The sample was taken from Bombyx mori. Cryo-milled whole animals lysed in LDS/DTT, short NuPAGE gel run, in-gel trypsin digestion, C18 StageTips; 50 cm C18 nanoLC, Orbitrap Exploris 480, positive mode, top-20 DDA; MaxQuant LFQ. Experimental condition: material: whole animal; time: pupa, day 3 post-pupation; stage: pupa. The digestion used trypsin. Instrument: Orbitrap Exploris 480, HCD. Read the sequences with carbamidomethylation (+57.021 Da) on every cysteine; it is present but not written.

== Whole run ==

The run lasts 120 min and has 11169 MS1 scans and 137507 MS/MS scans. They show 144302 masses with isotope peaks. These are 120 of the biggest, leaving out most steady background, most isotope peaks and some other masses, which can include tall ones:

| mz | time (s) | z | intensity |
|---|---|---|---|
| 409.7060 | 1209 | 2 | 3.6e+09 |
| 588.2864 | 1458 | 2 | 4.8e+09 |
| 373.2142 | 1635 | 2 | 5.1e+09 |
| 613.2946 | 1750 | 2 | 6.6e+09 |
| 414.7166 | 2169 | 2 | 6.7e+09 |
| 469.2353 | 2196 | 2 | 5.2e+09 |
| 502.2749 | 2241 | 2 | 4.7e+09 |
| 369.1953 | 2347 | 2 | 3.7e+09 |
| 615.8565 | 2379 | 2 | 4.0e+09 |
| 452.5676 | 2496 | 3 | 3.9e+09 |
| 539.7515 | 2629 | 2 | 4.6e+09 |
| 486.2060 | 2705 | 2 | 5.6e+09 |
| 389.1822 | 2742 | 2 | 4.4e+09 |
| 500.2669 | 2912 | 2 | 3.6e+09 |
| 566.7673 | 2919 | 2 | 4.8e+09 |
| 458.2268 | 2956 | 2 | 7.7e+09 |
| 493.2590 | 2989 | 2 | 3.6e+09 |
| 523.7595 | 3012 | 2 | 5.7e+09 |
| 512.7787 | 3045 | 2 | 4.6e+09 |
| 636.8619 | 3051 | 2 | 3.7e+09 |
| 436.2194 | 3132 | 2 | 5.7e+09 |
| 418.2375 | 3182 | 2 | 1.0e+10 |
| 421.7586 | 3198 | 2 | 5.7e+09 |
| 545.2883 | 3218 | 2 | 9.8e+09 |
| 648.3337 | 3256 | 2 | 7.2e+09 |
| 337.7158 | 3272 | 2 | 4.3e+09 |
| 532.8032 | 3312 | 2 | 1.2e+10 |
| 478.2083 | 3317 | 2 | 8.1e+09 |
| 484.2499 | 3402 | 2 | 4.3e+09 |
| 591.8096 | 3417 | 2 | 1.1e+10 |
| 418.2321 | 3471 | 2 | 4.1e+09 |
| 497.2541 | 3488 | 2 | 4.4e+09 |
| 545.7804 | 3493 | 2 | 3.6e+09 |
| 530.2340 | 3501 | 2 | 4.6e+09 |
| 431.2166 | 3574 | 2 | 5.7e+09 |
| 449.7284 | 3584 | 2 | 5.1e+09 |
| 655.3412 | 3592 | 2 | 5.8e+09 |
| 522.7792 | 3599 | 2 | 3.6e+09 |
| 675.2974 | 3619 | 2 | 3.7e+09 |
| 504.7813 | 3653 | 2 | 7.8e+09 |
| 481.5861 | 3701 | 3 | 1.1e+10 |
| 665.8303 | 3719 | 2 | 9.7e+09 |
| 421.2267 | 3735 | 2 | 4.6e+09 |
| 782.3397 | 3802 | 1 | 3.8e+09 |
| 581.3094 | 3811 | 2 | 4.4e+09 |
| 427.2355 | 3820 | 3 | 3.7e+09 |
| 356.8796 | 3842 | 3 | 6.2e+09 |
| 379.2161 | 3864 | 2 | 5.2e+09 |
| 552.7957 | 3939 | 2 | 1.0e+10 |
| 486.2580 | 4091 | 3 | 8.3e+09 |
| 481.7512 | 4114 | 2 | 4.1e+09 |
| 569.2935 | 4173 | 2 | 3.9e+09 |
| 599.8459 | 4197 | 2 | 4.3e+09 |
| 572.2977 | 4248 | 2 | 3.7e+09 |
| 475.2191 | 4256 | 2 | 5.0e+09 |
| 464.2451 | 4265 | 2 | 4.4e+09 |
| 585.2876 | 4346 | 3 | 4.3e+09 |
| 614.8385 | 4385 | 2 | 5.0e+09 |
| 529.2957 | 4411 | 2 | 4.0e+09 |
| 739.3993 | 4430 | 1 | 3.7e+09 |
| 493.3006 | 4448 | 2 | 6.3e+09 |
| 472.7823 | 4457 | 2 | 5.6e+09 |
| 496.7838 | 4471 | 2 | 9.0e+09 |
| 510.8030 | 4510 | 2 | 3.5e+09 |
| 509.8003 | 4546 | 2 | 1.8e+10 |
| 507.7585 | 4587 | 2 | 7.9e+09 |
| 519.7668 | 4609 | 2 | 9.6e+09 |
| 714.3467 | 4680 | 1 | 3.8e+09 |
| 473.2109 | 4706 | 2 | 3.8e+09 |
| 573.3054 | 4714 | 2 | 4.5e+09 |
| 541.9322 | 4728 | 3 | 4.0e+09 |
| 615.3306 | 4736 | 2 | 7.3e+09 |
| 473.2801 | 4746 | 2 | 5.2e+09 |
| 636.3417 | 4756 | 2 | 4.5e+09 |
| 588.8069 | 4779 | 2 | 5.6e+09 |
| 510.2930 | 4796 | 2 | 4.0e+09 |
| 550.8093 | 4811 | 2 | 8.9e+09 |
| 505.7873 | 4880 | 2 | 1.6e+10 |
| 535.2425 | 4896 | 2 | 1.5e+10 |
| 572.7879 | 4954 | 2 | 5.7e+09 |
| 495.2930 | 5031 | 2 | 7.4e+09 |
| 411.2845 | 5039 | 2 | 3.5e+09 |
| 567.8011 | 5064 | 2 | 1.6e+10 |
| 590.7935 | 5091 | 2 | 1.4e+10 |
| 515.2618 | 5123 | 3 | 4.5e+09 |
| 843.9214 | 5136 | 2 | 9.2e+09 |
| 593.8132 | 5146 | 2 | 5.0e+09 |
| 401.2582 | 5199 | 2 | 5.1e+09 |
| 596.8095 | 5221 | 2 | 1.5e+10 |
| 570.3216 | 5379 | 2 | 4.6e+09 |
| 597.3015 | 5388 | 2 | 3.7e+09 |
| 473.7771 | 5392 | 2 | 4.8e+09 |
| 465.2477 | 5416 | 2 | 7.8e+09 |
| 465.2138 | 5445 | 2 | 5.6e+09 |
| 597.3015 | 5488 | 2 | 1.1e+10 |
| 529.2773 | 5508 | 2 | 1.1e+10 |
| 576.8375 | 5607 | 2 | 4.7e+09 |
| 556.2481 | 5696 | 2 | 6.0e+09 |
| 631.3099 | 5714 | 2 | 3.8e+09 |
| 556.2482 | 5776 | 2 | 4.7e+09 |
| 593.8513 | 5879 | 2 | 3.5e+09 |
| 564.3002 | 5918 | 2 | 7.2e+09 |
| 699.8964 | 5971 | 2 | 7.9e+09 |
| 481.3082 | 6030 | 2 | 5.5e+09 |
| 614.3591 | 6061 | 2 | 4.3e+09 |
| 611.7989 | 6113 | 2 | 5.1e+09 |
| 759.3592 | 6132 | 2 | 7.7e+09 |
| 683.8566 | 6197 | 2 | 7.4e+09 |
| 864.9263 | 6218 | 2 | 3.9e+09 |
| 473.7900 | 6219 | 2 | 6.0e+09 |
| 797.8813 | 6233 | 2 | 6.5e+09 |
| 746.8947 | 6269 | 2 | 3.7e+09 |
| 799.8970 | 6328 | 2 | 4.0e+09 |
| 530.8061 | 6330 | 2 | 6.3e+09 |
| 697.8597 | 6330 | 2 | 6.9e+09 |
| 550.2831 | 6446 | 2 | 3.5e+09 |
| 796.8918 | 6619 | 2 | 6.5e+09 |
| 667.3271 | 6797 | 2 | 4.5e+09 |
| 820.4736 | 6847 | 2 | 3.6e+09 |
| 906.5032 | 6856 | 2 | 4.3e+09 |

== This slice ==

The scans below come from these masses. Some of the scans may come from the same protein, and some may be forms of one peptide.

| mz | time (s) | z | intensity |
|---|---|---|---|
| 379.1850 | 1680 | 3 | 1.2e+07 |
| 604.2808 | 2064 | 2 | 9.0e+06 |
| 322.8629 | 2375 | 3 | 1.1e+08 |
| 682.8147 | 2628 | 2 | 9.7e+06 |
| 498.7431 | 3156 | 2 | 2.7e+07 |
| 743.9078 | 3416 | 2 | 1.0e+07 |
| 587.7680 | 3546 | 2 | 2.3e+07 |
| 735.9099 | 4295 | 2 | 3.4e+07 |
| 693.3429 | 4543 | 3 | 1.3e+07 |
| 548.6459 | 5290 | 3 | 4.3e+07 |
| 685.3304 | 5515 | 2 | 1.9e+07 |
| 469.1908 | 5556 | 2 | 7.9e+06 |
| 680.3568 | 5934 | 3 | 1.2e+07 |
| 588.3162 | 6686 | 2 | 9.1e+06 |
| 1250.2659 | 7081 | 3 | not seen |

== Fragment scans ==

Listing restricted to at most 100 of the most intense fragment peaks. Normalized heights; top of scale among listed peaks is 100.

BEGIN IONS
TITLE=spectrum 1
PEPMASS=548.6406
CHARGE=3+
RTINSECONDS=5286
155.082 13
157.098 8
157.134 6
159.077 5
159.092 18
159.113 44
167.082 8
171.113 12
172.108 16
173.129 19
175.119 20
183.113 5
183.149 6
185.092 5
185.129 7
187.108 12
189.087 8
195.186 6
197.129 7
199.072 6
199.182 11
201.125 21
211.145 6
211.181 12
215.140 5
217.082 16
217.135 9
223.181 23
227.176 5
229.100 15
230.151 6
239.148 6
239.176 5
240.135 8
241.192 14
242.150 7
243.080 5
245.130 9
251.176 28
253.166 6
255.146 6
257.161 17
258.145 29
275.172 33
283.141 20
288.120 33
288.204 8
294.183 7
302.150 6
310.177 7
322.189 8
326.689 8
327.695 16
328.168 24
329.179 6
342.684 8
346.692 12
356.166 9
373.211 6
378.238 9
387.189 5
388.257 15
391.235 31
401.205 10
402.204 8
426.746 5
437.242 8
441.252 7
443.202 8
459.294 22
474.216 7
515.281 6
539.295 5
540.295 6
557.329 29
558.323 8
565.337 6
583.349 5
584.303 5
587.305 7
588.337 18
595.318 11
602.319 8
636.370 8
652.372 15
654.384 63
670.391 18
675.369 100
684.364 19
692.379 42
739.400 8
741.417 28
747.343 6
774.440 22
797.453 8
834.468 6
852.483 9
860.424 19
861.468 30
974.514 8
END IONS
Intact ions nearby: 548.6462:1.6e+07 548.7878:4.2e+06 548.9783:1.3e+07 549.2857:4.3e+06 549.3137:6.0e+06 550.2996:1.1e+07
Annotated peaks:
ion	m/z
y6	692.38
y3	391.24
y8-17	860.42
b6	670.39
y6(2+)	346.69
y5	595.32
y7-17(2+)	402.20
y9	974.51
b3-17	310.18
y2	294.18
b5-17	540.30
b2	230.15
b5-18	539.30
Best hit: TKPMVLPGQPGFPFK, 55%
Protein: Uncharacterized protein (778510, A0FDR2), if the peptide is right

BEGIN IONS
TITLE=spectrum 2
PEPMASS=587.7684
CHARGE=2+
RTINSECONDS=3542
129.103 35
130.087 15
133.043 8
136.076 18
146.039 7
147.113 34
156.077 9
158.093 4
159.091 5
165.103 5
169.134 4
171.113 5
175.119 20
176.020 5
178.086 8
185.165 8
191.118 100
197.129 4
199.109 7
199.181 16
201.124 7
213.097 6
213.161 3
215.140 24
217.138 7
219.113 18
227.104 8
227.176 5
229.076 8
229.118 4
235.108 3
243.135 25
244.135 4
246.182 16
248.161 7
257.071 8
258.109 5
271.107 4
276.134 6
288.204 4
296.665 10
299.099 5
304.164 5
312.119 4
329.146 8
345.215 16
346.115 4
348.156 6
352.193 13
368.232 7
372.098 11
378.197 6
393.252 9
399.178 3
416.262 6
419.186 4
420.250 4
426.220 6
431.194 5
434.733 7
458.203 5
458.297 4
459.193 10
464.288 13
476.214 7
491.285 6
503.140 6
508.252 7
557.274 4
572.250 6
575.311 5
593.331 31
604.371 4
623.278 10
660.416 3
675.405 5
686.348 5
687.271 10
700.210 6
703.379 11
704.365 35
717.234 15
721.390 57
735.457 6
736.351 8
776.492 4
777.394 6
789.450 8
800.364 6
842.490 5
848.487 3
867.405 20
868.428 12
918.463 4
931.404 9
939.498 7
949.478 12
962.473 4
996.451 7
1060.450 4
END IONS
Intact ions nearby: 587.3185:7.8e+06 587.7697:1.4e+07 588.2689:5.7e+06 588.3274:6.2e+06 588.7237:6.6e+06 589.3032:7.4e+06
Annotated peaks: none made
Best hit: no peptide assigned

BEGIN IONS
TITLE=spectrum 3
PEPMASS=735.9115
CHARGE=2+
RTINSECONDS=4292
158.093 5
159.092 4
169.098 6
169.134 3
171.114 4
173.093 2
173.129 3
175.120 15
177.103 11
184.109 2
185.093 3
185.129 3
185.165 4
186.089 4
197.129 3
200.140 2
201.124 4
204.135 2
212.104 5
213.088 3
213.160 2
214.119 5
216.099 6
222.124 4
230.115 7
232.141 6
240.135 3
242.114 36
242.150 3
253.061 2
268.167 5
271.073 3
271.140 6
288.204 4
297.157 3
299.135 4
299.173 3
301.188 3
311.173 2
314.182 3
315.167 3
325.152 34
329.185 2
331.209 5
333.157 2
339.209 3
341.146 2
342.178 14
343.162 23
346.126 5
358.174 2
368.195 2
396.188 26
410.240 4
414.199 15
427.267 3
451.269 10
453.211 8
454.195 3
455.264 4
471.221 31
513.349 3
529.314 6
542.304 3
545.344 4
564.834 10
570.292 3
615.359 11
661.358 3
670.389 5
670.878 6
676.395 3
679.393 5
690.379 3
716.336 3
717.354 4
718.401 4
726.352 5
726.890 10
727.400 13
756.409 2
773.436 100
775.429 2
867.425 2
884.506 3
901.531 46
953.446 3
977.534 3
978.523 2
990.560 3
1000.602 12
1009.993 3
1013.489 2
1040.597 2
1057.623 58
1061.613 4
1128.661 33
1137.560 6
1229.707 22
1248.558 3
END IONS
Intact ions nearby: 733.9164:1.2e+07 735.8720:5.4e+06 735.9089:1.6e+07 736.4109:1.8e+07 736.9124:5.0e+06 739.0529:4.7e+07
Annotated peaks:
ion	m/z
y7	773.44
y10	1057.62
y8	901.53
b2	242.11
b3-18	325.15
y11	1128.66
b5	471.22
b4-18	396.19
b3	343.16
y12	1229.71
y1	175.12
b4	414.20
prec-17(2+)	727.40
y9	1000.60
y12(2+)	615.36
y8(2+)	451.27
y11(2+)	564.83
b5-18	453.21
int. QT	230.12
y13-17(2+)	670.88
y2	232.14
y10(2+)	529.31
y13(2+)	679.39
y1-17	158.09
a2	214.12
y3	331.21
int. QT-18	212.10
int. IV-28	185.17
y5	545.34
y3-17	314.18
b5-17	454.20
y4-17	427.27
a3	315.17
int. PMTIV	542.30
y8-17	884.51
b6	570.29
y7-17	756.41
int. TAGV	329.19
y10-17	1040.60
int. IV	213.16
int. TA	173.09
int. QTAG	358.17
Best hit: [+42.0106]-AQTAGVKPMTIVGR, 99%
Protein: Uncharacterized protein (778510, A0FDR2)

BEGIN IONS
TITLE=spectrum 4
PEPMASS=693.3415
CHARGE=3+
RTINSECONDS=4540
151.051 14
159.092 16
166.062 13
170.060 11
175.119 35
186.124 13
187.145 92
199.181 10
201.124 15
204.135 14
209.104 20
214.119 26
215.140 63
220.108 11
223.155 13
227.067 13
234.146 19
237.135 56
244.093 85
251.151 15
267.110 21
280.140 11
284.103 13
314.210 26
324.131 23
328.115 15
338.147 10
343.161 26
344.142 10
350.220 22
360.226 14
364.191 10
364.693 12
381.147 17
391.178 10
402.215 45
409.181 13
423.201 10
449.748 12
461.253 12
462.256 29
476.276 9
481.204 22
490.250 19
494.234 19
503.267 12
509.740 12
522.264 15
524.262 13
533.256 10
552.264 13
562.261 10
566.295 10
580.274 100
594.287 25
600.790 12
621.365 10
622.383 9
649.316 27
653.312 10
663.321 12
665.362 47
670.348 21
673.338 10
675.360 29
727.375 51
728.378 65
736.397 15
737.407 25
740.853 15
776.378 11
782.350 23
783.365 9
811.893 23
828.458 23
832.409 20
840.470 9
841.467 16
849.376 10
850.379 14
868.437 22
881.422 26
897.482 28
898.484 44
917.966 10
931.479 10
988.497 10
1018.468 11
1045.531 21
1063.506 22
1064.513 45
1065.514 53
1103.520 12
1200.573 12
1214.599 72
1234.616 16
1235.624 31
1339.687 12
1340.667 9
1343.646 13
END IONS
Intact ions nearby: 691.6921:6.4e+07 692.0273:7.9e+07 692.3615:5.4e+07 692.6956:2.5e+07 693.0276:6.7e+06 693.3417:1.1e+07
Annotated peaks:
ion	m/z
b2	244.09
y9	1214.60
y1	175.12
y6	881.42
b3	343.16
y13(2+)	811.89
y5	782.35
y14(2+)	868.44
immonium W	159.09
b10-17(2+)	522.26
y11(2+)	740.85
y10	1343.65
y3	524.26
b2-17	227.07
y7(2+)	509.74
y10-18(2+)	663.32
y12(2+)	776.38
int. AAH	280.14
y7	1018.47
y15(2+)	917.97
y4	653.31
int. AHE	338.15
Best hit: DQVLAAHEPVHVEEYWR, 99%
Protein: Uncharacterized protein (778510, A0FDR2)

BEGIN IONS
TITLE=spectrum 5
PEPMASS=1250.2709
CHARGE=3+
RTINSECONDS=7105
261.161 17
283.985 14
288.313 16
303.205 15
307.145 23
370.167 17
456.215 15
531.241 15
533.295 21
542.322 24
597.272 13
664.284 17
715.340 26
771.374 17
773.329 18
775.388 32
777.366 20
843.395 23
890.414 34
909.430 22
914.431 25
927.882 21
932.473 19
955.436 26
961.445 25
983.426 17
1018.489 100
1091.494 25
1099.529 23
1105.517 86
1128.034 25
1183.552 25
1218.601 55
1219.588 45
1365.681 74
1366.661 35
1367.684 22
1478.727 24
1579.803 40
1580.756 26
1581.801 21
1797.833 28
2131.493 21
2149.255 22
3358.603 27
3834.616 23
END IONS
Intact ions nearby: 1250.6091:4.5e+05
Annotated peaks: none made
Best hit: no confident match

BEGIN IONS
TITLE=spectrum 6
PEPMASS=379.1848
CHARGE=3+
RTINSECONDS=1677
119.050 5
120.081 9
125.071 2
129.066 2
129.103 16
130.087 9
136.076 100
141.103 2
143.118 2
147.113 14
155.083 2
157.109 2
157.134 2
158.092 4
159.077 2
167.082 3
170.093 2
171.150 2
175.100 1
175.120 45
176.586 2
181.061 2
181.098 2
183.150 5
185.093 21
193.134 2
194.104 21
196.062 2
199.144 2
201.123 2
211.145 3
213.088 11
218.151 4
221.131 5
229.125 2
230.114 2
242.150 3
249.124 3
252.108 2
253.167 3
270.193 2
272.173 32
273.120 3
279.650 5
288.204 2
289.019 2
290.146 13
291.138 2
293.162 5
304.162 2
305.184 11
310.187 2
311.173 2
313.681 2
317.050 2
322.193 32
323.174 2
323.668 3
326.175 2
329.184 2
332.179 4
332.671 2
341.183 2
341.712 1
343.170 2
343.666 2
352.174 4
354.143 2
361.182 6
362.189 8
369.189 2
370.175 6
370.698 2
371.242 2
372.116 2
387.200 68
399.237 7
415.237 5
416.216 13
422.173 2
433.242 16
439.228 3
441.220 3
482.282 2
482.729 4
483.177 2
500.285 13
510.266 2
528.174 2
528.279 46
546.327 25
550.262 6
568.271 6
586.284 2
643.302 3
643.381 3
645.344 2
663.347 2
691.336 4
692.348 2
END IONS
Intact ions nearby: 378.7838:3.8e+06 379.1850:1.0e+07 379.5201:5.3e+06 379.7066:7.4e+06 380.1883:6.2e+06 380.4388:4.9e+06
Annotated peaks:
ion	m/z
y1	175.12
y2	290.15
b2-17	213.09
b5-18	568.27
y4	550.26
y1-17	158.09
y2-17	273.12
b4-18	439.23
b3-18	311.17
b2	230.11
b3	329.18
b5	586.28
y1-18	157.11
Best hit: QTVQEM[+15.9949]IDR, 65%
Protein: Small ribosomal subunit protein uS15m (101746056, A0A8R1WID1), if the peptide is right

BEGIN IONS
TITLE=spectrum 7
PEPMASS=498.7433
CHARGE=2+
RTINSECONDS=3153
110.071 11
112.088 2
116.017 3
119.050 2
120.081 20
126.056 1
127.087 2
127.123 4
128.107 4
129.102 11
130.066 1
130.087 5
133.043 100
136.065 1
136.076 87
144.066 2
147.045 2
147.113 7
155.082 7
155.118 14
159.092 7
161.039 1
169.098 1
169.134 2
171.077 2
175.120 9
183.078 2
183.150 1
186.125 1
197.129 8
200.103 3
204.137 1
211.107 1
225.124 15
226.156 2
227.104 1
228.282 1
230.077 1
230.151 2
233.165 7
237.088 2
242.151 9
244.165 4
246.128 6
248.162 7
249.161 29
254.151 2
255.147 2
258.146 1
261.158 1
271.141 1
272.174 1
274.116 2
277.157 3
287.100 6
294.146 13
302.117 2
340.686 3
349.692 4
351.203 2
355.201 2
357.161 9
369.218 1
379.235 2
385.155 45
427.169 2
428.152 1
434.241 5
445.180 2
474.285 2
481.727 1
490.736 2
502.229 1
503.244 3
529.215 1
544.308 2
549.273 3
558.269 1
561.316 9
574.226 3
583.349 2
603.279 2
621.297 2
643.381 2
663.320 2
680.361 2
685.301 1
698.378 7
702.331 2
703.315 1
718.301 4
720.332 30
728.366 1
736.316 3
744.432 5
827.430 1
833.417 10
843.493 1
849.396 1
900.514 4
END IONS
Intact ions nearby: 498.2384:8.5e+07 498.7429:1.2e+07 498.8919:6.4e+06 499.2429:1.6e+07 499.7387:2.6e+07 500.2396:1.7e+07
Annotated peaks:
ion	m/z
immonium Y	136.08
y6	720.33
a2	249.16
y1-18	129.10
y7	833.42
y1	147.11
immonium W	159.09
y2	248.16
int. GND	287.10
y3	434.24
y1-17	130.09
y4	549.27
b2	277.16
y2-18	230.15
y5	663.32
y6-18	702.33
y6-17	703.32
Best hit: YLGNDWTK, 99%
Protein: Uncharacterized protein (778510, A0FDR2)

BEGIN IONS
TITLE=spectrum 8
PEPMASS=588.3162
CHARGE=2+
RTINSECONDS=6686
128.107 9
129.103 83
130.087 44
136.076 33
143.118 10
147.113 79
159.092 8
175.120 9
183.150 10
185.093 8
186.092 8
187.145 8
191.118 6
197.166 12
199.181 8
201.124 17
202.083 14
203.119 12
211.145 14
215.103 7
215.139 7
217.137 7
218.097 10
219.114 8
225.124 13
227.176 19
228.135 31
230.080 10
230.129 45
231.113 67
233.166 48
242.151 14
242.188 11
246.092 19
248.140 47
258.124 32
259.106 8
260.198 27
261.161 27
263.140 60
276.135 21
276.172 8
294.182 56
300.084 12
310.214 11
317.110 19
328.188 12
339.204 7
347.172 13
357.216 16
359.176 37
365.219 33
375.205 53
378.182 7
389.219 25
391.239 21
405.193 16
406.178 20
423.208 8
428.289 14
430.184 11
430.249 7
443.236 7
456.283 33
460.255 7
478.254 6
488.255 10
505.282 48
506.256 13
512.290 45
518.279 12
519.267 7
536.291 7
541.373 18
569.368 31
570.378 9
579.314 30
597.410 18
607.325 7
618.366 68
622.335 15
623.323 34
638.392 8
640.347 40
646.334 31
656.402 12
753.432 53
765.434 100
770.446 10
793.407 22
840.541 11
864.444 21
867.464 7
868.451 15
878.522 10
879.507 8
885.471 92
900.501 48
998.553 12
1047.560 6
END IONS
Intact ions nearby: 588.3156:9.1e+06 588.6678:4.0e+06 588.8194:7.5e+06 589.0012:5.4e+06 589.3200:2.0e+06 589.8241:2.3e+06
Annotated peaks:
ion	m/z
y1-18	129.10
y1	147.11
y2	294.18
y6	753.43
y7	900.50
a2	248.14
y4	512.29
y1-17	130.09
y5	640.35
y5-17	623.32
y3	365.22
b2-18	258.12
b5-18	646.33
prec-18(2+)	579.31
int. FLQ	389.22
b6-18	793.41
b2	276.14
b7-18	864.44
b3-17	406.18
b3-18	405.19
int. QFA	347.17
b4-18	518.28
y2-18	276.17
b2-17	259.11
b3	423.21
int. LQFA	460.26
b4-17	519.27
b4	536.29
y8	1047.56
Best hit: QFFLQFAFK, 99%
Protein: Splicing factor 3A subunit 2 (A0A8R2QZ00)
Probable second peptide in the scan: KLDVLSNDLFINMLK, 3+, precursor 588.33. Ions: b2 242.19, y2 260.20, b3 357.22, y3 391.24, b4 456.28, y4 505.28, b5 569.37, y5 618.37, b6 656.40, y6 765.43, b7 770.45, y7 878.52, b8 885.47, b9 998.55

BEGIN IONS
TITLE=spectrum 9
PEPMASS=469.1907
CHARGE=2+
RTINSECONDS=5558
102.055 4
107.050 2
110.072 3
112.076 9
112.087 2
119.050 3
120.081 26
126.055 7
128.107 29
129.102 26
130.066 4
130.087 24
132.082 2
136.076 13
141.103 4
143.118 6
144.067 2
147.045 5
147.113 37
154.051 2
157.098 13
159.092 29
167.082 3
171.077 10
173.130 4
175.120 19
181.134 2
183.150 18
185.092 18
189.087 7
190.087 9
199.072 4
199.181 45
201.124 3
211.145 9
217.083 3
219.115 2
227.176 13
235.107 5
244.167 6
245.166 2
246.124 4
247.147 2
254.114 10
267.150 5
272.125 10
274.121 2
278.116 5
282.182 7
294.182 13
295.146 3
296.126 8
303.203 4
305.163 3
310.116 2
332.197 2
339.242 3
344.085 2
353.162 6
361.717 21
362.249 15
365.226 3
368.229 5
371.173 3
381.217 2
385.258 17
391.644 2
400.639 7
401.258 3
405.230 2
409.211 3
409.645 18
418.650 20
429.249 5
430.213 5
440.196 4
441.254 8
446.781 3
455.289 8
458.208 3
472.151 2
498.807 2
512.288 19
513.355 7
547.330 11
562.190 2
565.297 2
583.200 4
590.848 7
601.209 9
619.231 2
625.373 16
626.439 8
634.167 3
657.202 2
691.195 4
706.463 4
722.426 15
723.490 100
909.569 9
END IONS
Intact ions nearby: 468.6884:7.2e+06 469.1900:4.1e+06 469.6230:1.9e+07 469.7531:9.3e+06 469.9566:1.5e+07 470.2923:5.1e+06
Annotated peaks: none made
Best hit: none found

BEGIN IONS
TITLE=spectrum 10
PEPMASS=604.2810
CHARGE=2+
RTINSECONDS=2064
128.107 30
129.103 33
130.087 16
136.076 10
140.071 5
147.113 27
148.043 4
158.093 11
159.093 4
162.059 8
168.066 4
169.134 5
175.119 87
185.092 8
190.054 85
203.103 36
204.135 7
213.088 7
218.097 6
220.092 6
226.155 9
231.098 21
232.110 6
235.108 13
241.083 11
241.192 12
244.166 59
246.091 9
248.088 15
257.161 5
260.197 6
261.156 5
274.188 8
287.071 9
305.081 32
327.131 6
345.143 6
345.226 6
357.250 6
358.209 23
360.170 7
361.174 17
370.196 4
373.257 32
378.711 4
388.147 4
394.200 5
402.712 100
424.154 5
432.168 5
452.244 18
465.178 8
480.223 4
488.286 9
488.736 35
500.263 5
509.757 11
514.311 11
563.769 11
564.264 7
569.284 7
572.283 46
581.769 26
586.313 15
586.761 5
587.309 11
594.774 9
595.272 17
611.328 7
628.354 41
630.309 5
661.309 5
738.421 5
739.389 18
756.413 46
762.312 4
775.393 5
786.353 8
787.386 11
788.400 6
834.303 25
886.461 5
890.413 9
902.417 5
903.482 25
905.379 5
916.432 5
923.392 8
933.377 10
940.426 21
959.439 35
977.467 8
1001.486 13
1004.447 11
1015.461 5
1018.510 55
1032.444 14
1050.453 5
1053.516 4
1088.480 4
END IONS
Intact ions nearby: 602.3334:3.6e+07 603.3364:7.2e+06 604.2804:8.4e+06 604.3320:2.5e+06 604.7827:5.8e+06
Annotated peaks:
ion	m/z
b1	190.05
y9	1018.51
y7	756.41
prec-64(2+)	572.28
y6	628.35
y1-18	129.10
b2	305.08
y1	147.11
y8	903.48
y4	358.21
b8-64	940.43
y7-17	739.39
y8(2+)	452.24
prec-18(2+)	595.27
y1-17	130.09
y9-17	1001.49
b2-64	241.08
y9(2+)	509.76
y5	514.31
b2-18	287.07
b6-64	786.35
a1	162.06
y2	204.14
y6-17	611.33
a3	424.15
y8-17	886.46
y3	261.16
y7(2+)	378.71
y7-17(2+)	370.20
Best hit: [+42.0106]-M[+15.9949]DFQNRPGGK, 99%
Protein: Splicing factor 3A subunit 2 (A0A8R2QZ00)

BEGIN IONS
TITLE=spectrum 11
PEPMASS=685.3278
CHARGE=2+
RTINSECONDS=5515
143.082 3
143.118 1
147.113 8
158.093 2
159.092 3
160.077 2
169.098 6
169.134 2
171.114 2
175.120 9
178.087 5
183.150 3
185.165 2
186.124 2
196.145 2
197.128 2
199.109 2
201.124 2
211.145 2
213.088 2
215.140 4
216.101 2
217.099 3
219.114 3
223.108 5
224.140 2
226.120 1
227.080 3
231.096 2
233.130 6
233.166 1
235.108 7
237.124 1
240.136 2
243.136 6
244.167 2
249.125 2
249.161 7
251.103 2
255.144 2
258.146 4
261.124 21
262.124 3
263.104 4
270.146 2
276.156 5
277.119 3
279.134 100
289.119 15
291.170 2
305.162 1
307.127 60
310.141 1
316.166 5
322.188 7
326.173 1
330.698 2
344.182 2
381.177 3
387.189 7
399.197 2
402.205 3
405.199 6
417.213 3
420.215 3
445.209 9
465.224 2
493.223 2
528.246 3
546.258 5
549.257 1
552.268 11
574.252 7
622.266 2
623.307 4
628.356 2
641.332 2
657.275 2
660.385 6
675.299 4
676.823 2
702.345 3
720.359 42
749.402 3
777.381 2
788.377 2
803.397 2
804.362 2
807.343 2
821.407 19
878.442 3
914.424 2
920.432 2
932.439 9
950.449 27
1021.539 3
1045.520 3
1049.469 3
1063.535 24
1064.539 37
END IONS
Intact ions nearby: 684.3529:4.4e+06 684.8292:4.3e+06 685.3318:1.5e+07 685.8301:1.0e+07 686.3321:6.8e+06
Annotated peaks: none made
Best hit: no peptide assigned

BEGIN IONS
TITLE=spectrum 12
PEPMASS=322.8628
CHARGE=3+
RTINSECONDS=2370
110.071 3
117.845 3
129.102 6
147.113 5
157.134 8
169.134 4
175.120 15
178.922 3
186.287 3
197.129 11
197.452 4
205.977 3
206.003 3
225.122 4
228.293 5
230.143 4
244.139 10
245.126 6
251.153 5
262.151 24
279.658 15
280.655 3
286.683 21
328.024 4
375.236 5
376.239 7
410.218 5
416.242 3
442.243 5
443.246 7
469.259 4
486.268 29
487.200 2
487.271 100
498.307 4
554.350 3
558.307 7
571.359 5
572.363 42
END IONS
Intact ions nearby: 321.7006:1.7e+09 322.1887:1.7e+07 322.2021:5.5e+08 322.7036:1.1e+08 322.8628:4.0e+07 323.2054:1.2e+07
Annotated peaks: none made
Best hit: none found

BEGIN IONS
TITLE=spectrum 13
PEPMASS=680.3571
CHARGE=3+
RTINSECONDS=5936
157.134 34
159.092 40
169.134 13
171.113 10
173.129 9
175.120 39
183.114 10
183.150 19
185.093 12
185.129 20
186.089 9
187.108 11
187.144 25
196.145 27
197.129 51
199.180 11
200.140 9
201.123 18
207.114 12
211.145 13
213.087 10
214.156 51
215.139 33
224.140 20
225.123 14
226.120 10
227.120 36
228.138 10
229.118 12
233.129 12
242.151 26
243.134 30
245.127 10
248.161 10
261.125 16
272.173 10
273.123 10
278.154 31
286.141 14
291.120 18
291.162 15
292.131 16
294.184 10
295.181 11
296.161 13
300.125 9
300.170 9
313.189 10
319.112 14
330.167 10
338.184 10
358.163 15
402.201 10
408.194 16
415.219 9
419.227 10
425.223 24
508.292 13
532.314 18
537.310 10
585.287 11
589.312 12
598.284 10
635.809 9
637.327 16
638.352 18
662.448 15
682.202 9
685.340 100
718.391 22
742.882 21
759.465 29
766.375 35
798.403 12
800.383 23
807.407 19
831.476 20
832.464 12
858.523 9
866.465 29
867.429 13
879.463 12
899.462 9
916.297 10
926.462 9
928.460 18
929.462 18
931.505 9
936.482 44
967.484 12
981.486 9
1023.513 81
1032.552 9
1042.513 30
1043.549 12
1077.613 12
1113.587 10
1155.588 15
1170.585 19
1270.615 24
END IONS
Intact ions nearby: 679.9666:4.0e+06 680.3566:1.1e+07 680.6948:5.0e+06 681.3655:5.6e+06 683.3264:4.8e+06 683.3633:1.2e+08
Annotated peaks:
ion	m/z
y5	685.34
a2	214.16
y2	278.15
y8	1042.51
b8-18	866.47
b2	242.15
y3	425.22
y10	1270.62
y12(2+)	742.88
b2-18	224.14
y13(2+)	807.41
y7 13C	929.46
y7	928.46
b6-18	638.35
y2-17	261.13
y3-17	408.19
y9	1155.59
b2-17	225.12
b3-17	296.16
y13-18(2+)	798.40
b3-18	295.18
b3	313.19
int. TID	330.17
b5-18	537.31
y10(2+)	635.81
y15(2+)	899.46
int. ALET	415.22
Best hit: QLALETIDLNKDPYFMK, 99%
Protein: Splicing factor 3A subunit 2 (A0A8R2QZ00)

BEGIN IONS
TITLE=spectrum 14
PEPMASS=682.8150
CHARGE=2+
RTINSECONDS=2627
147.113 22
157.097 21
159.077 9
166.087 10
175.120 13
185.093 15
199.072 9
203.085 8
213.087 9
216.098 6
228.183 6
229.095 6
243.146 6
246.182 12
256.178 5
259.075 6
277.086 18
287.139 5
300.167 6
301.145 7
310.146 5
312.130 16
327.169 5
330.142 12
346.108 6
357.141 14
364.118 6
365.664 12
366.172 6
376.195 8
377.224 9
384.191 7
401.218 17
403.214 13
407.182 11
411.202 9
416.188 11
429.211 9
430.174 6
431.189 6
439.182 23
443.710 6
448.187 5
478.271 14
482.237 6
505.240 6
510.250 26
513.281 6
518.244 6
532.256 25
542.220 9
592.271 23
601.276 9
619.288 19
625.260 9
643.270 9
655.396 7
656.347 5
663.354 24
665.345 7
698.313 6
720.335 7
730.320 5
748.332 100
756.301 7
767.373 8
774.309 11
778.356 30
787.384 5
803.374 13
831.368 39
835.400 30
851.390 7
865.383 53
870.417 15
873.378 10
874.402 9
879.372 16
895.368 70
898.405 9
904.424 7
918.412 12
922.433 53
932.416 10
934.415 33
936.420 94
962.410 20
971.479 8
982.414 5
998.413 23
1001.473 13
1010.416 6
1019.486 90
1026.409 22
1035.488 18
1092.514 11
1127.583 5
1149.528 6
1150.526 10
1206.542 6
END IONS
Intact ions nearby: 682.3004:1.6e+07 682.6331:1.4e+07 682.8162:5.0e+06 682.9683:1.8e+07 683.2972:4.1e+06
Annotated peaks:
ion	m/z
y8	936.42
y7	865.38
y6	778.36
y5	592.27
y9	1035.49
a6	401.22
b5-18	312.13
y1	175.12
b5	330.14
y8-18	918.41
y10	1092.51
b6-18	411.20
b2	159.08
b6	429.21
y3	376.20
y11	1149.53
b7-18	482.24
y9(2+)	518.24
int. GGGG	229.10
y4	505.24
b3	216.10
Best hit: TGGGGVASWSESNR, 99%
Protein: Splicing factor 3A subunit 2 (A0A8R2QZ00)
Probable second peptide in the scan: RVM[+15.9949]ESEM[+15.9949]MPSGDGQTMVK, 3+, precursor 682.30. Ions: y1 147.11, y2 246.18, b2 256.18, y3 377.22, b3 403.21, y4 478.27, b4 532.26, b5 619.29, y6 663.35, b6 748.33, y8 835.40, b7 895.37, y9 922.43, y10 1019.49, b8 1026.41, y11 1150.53

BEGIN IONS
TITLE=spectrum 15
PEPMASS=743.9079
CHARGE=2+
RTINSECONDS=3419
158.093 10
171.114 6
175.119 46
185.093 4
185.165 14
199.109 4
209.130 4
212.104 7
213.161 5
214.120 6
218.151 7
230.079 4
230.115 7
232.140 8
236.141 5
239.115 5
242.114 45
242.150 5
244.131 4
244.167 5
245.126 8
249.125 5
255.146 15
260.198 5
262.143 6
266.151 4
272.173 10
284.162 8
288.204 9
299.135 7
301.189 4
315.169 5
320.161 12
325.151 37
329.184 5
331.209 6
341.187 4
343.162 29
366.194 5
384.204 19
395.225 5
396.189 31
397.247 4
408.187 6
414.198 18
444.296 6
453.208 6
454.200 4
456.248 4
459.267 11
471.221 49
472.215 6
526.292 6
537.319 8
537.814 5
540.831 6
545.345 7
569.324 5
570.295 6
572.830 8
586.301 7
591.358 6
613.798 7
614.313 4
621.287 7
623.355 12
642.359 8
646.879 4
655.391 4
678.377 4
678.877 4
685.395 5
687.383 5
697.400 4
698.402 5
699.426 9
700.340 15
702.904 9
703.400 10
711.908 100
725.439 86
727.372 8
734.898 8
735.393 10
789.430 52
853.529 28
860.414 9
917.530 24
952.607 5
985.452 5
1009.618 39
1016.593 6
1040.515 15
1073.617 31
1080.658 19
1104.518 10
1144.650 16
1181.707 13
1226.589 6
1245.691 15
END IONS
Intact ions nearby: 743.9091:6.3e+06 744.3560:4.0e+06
Relative to scan 3, this peptide measures about 15.99 Da heavier. Shared peaks include scan 3's b3, b4, b5, b6, y1, y2, y3 and y5. Moved by the same mass, divided by the ion's charge: scan 3's y7 to 789.43, y8 to 917.53, y8(2+) to 459.27, y9 to 1016.59, y10 to 1073.62.
Annotated peaks:
ion	m/z
prec-64(2+)	711.91
y7	789.43
b5	471.22
y1	175.12
b2	242.11
y10-64	1009.62
b3-18	325.15
b4-18	396.19
y10	1073.62
b3	343.16
y8-64	853.53
y8	917.53
y11-64	1080.66
b4	414.20
y11	1144.65
y12	1245.69
int. IV-28	185.17
y12-64	1181.71
y12(2+)	623.36
y8(2+)	459.27
prec-17(2+)	735.39
y1-17	158.09
y10(2+)	537.32
y11(2+)	572.83
y2	232.14
prec-18(2+)	734.90
int. QT	230.12
y5	545.35
int. QT-18	212.10
y12-64(2+)	591.36
b5-18	453.21
y11-64(2+)	540.83
y3	331.21
y4	444.30
y9	1016.59
a2	214.12
b6	570.30
int. IV	213.16
int. TAGV	329.18
y7(2+)	395.23
a3	315.17
y13(2+)	687.38
b5-17	454.20
b7-17(2+)	341.19
y13-17(2+)	678.88
y13-18(2+)	678.38
Best hit: [+42.0106]-AQTAGVKPM[+15.9949]TIVGR, 99%
Protein: Uncharacterized protein (778510, A0FDR2)

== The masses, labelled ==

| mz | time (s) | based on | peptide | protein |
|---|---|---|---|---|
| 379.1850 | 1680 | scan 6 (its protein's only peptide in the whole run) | QTVQEM[+15.9949]IDR (uncertain) | Small ribosomal subunit protein uS15m (A0A8R1WID1), if the peptide is right (rests on one peptide) |
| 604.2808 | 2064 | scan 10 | [+42.0106]-M[+15.9949]DFQNRPGGK | Splicing factor 3A subunit 2 (A0A8R2QZ00) |
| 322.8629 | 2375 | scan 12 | not assigned | - |
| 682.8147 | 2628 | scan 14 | TGGGGVASWSESNR | Splicing factor 3A subunit 2 (A0A8R2QZ00) |
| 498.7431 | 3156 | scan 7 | YLGNDWTK | Uncharacterized protein (A0FDR2) |
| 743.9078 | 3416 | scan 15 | [+42.0106]-AQTAGVKPM[+15.9949]TIVGR | Uncharacterized protein (A0FDR2) |
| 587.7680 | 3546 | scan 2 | not assigned | - |
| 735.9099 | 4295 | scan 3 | [+42.0106]-AQTAGVKPMTIVGR | Uncharacterized protein (A0FDR2) |
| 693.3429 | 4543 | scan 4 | DQVLAAHEPVHVEEYWR | Uncharacterized protein (A0FDR2) |
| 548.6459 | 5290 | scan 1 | TKPMVLPGQPGFPFK (uncertain) | Uncharacterized protein (A0FDR2), if the peptide is right |
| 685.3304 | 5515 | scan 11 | not assigned | - |
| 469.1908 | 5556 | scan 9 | not assigned | - |
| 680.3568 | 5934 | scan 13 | QLALETIDLNKDPYFMK | Splicing factor 3A subunit 2 (A0A8R2QZ00) |
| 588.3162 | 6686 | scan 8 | QFFLQFAFK | Splicing factor 3A subunit 2 (A0A8R2QZ00) |
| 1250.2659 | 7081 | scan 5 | not assigned | - |

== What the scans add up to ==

- Scans 3, 4, 7 and 15: 3 peptides of Uncharacterized protein (778510, A0FDR2). These scans cover residues 2-15, 40-56 and 112-119 of its 160 residues. Scan 1 may belong here too.
- Scans 8, 10, 13 and 14: 4 peptides of Splicing factor 3A subunit 2 (A0A8R2QZ00). These scans cover residues 1-24, 32-48 and 205-213 of its 261 residues.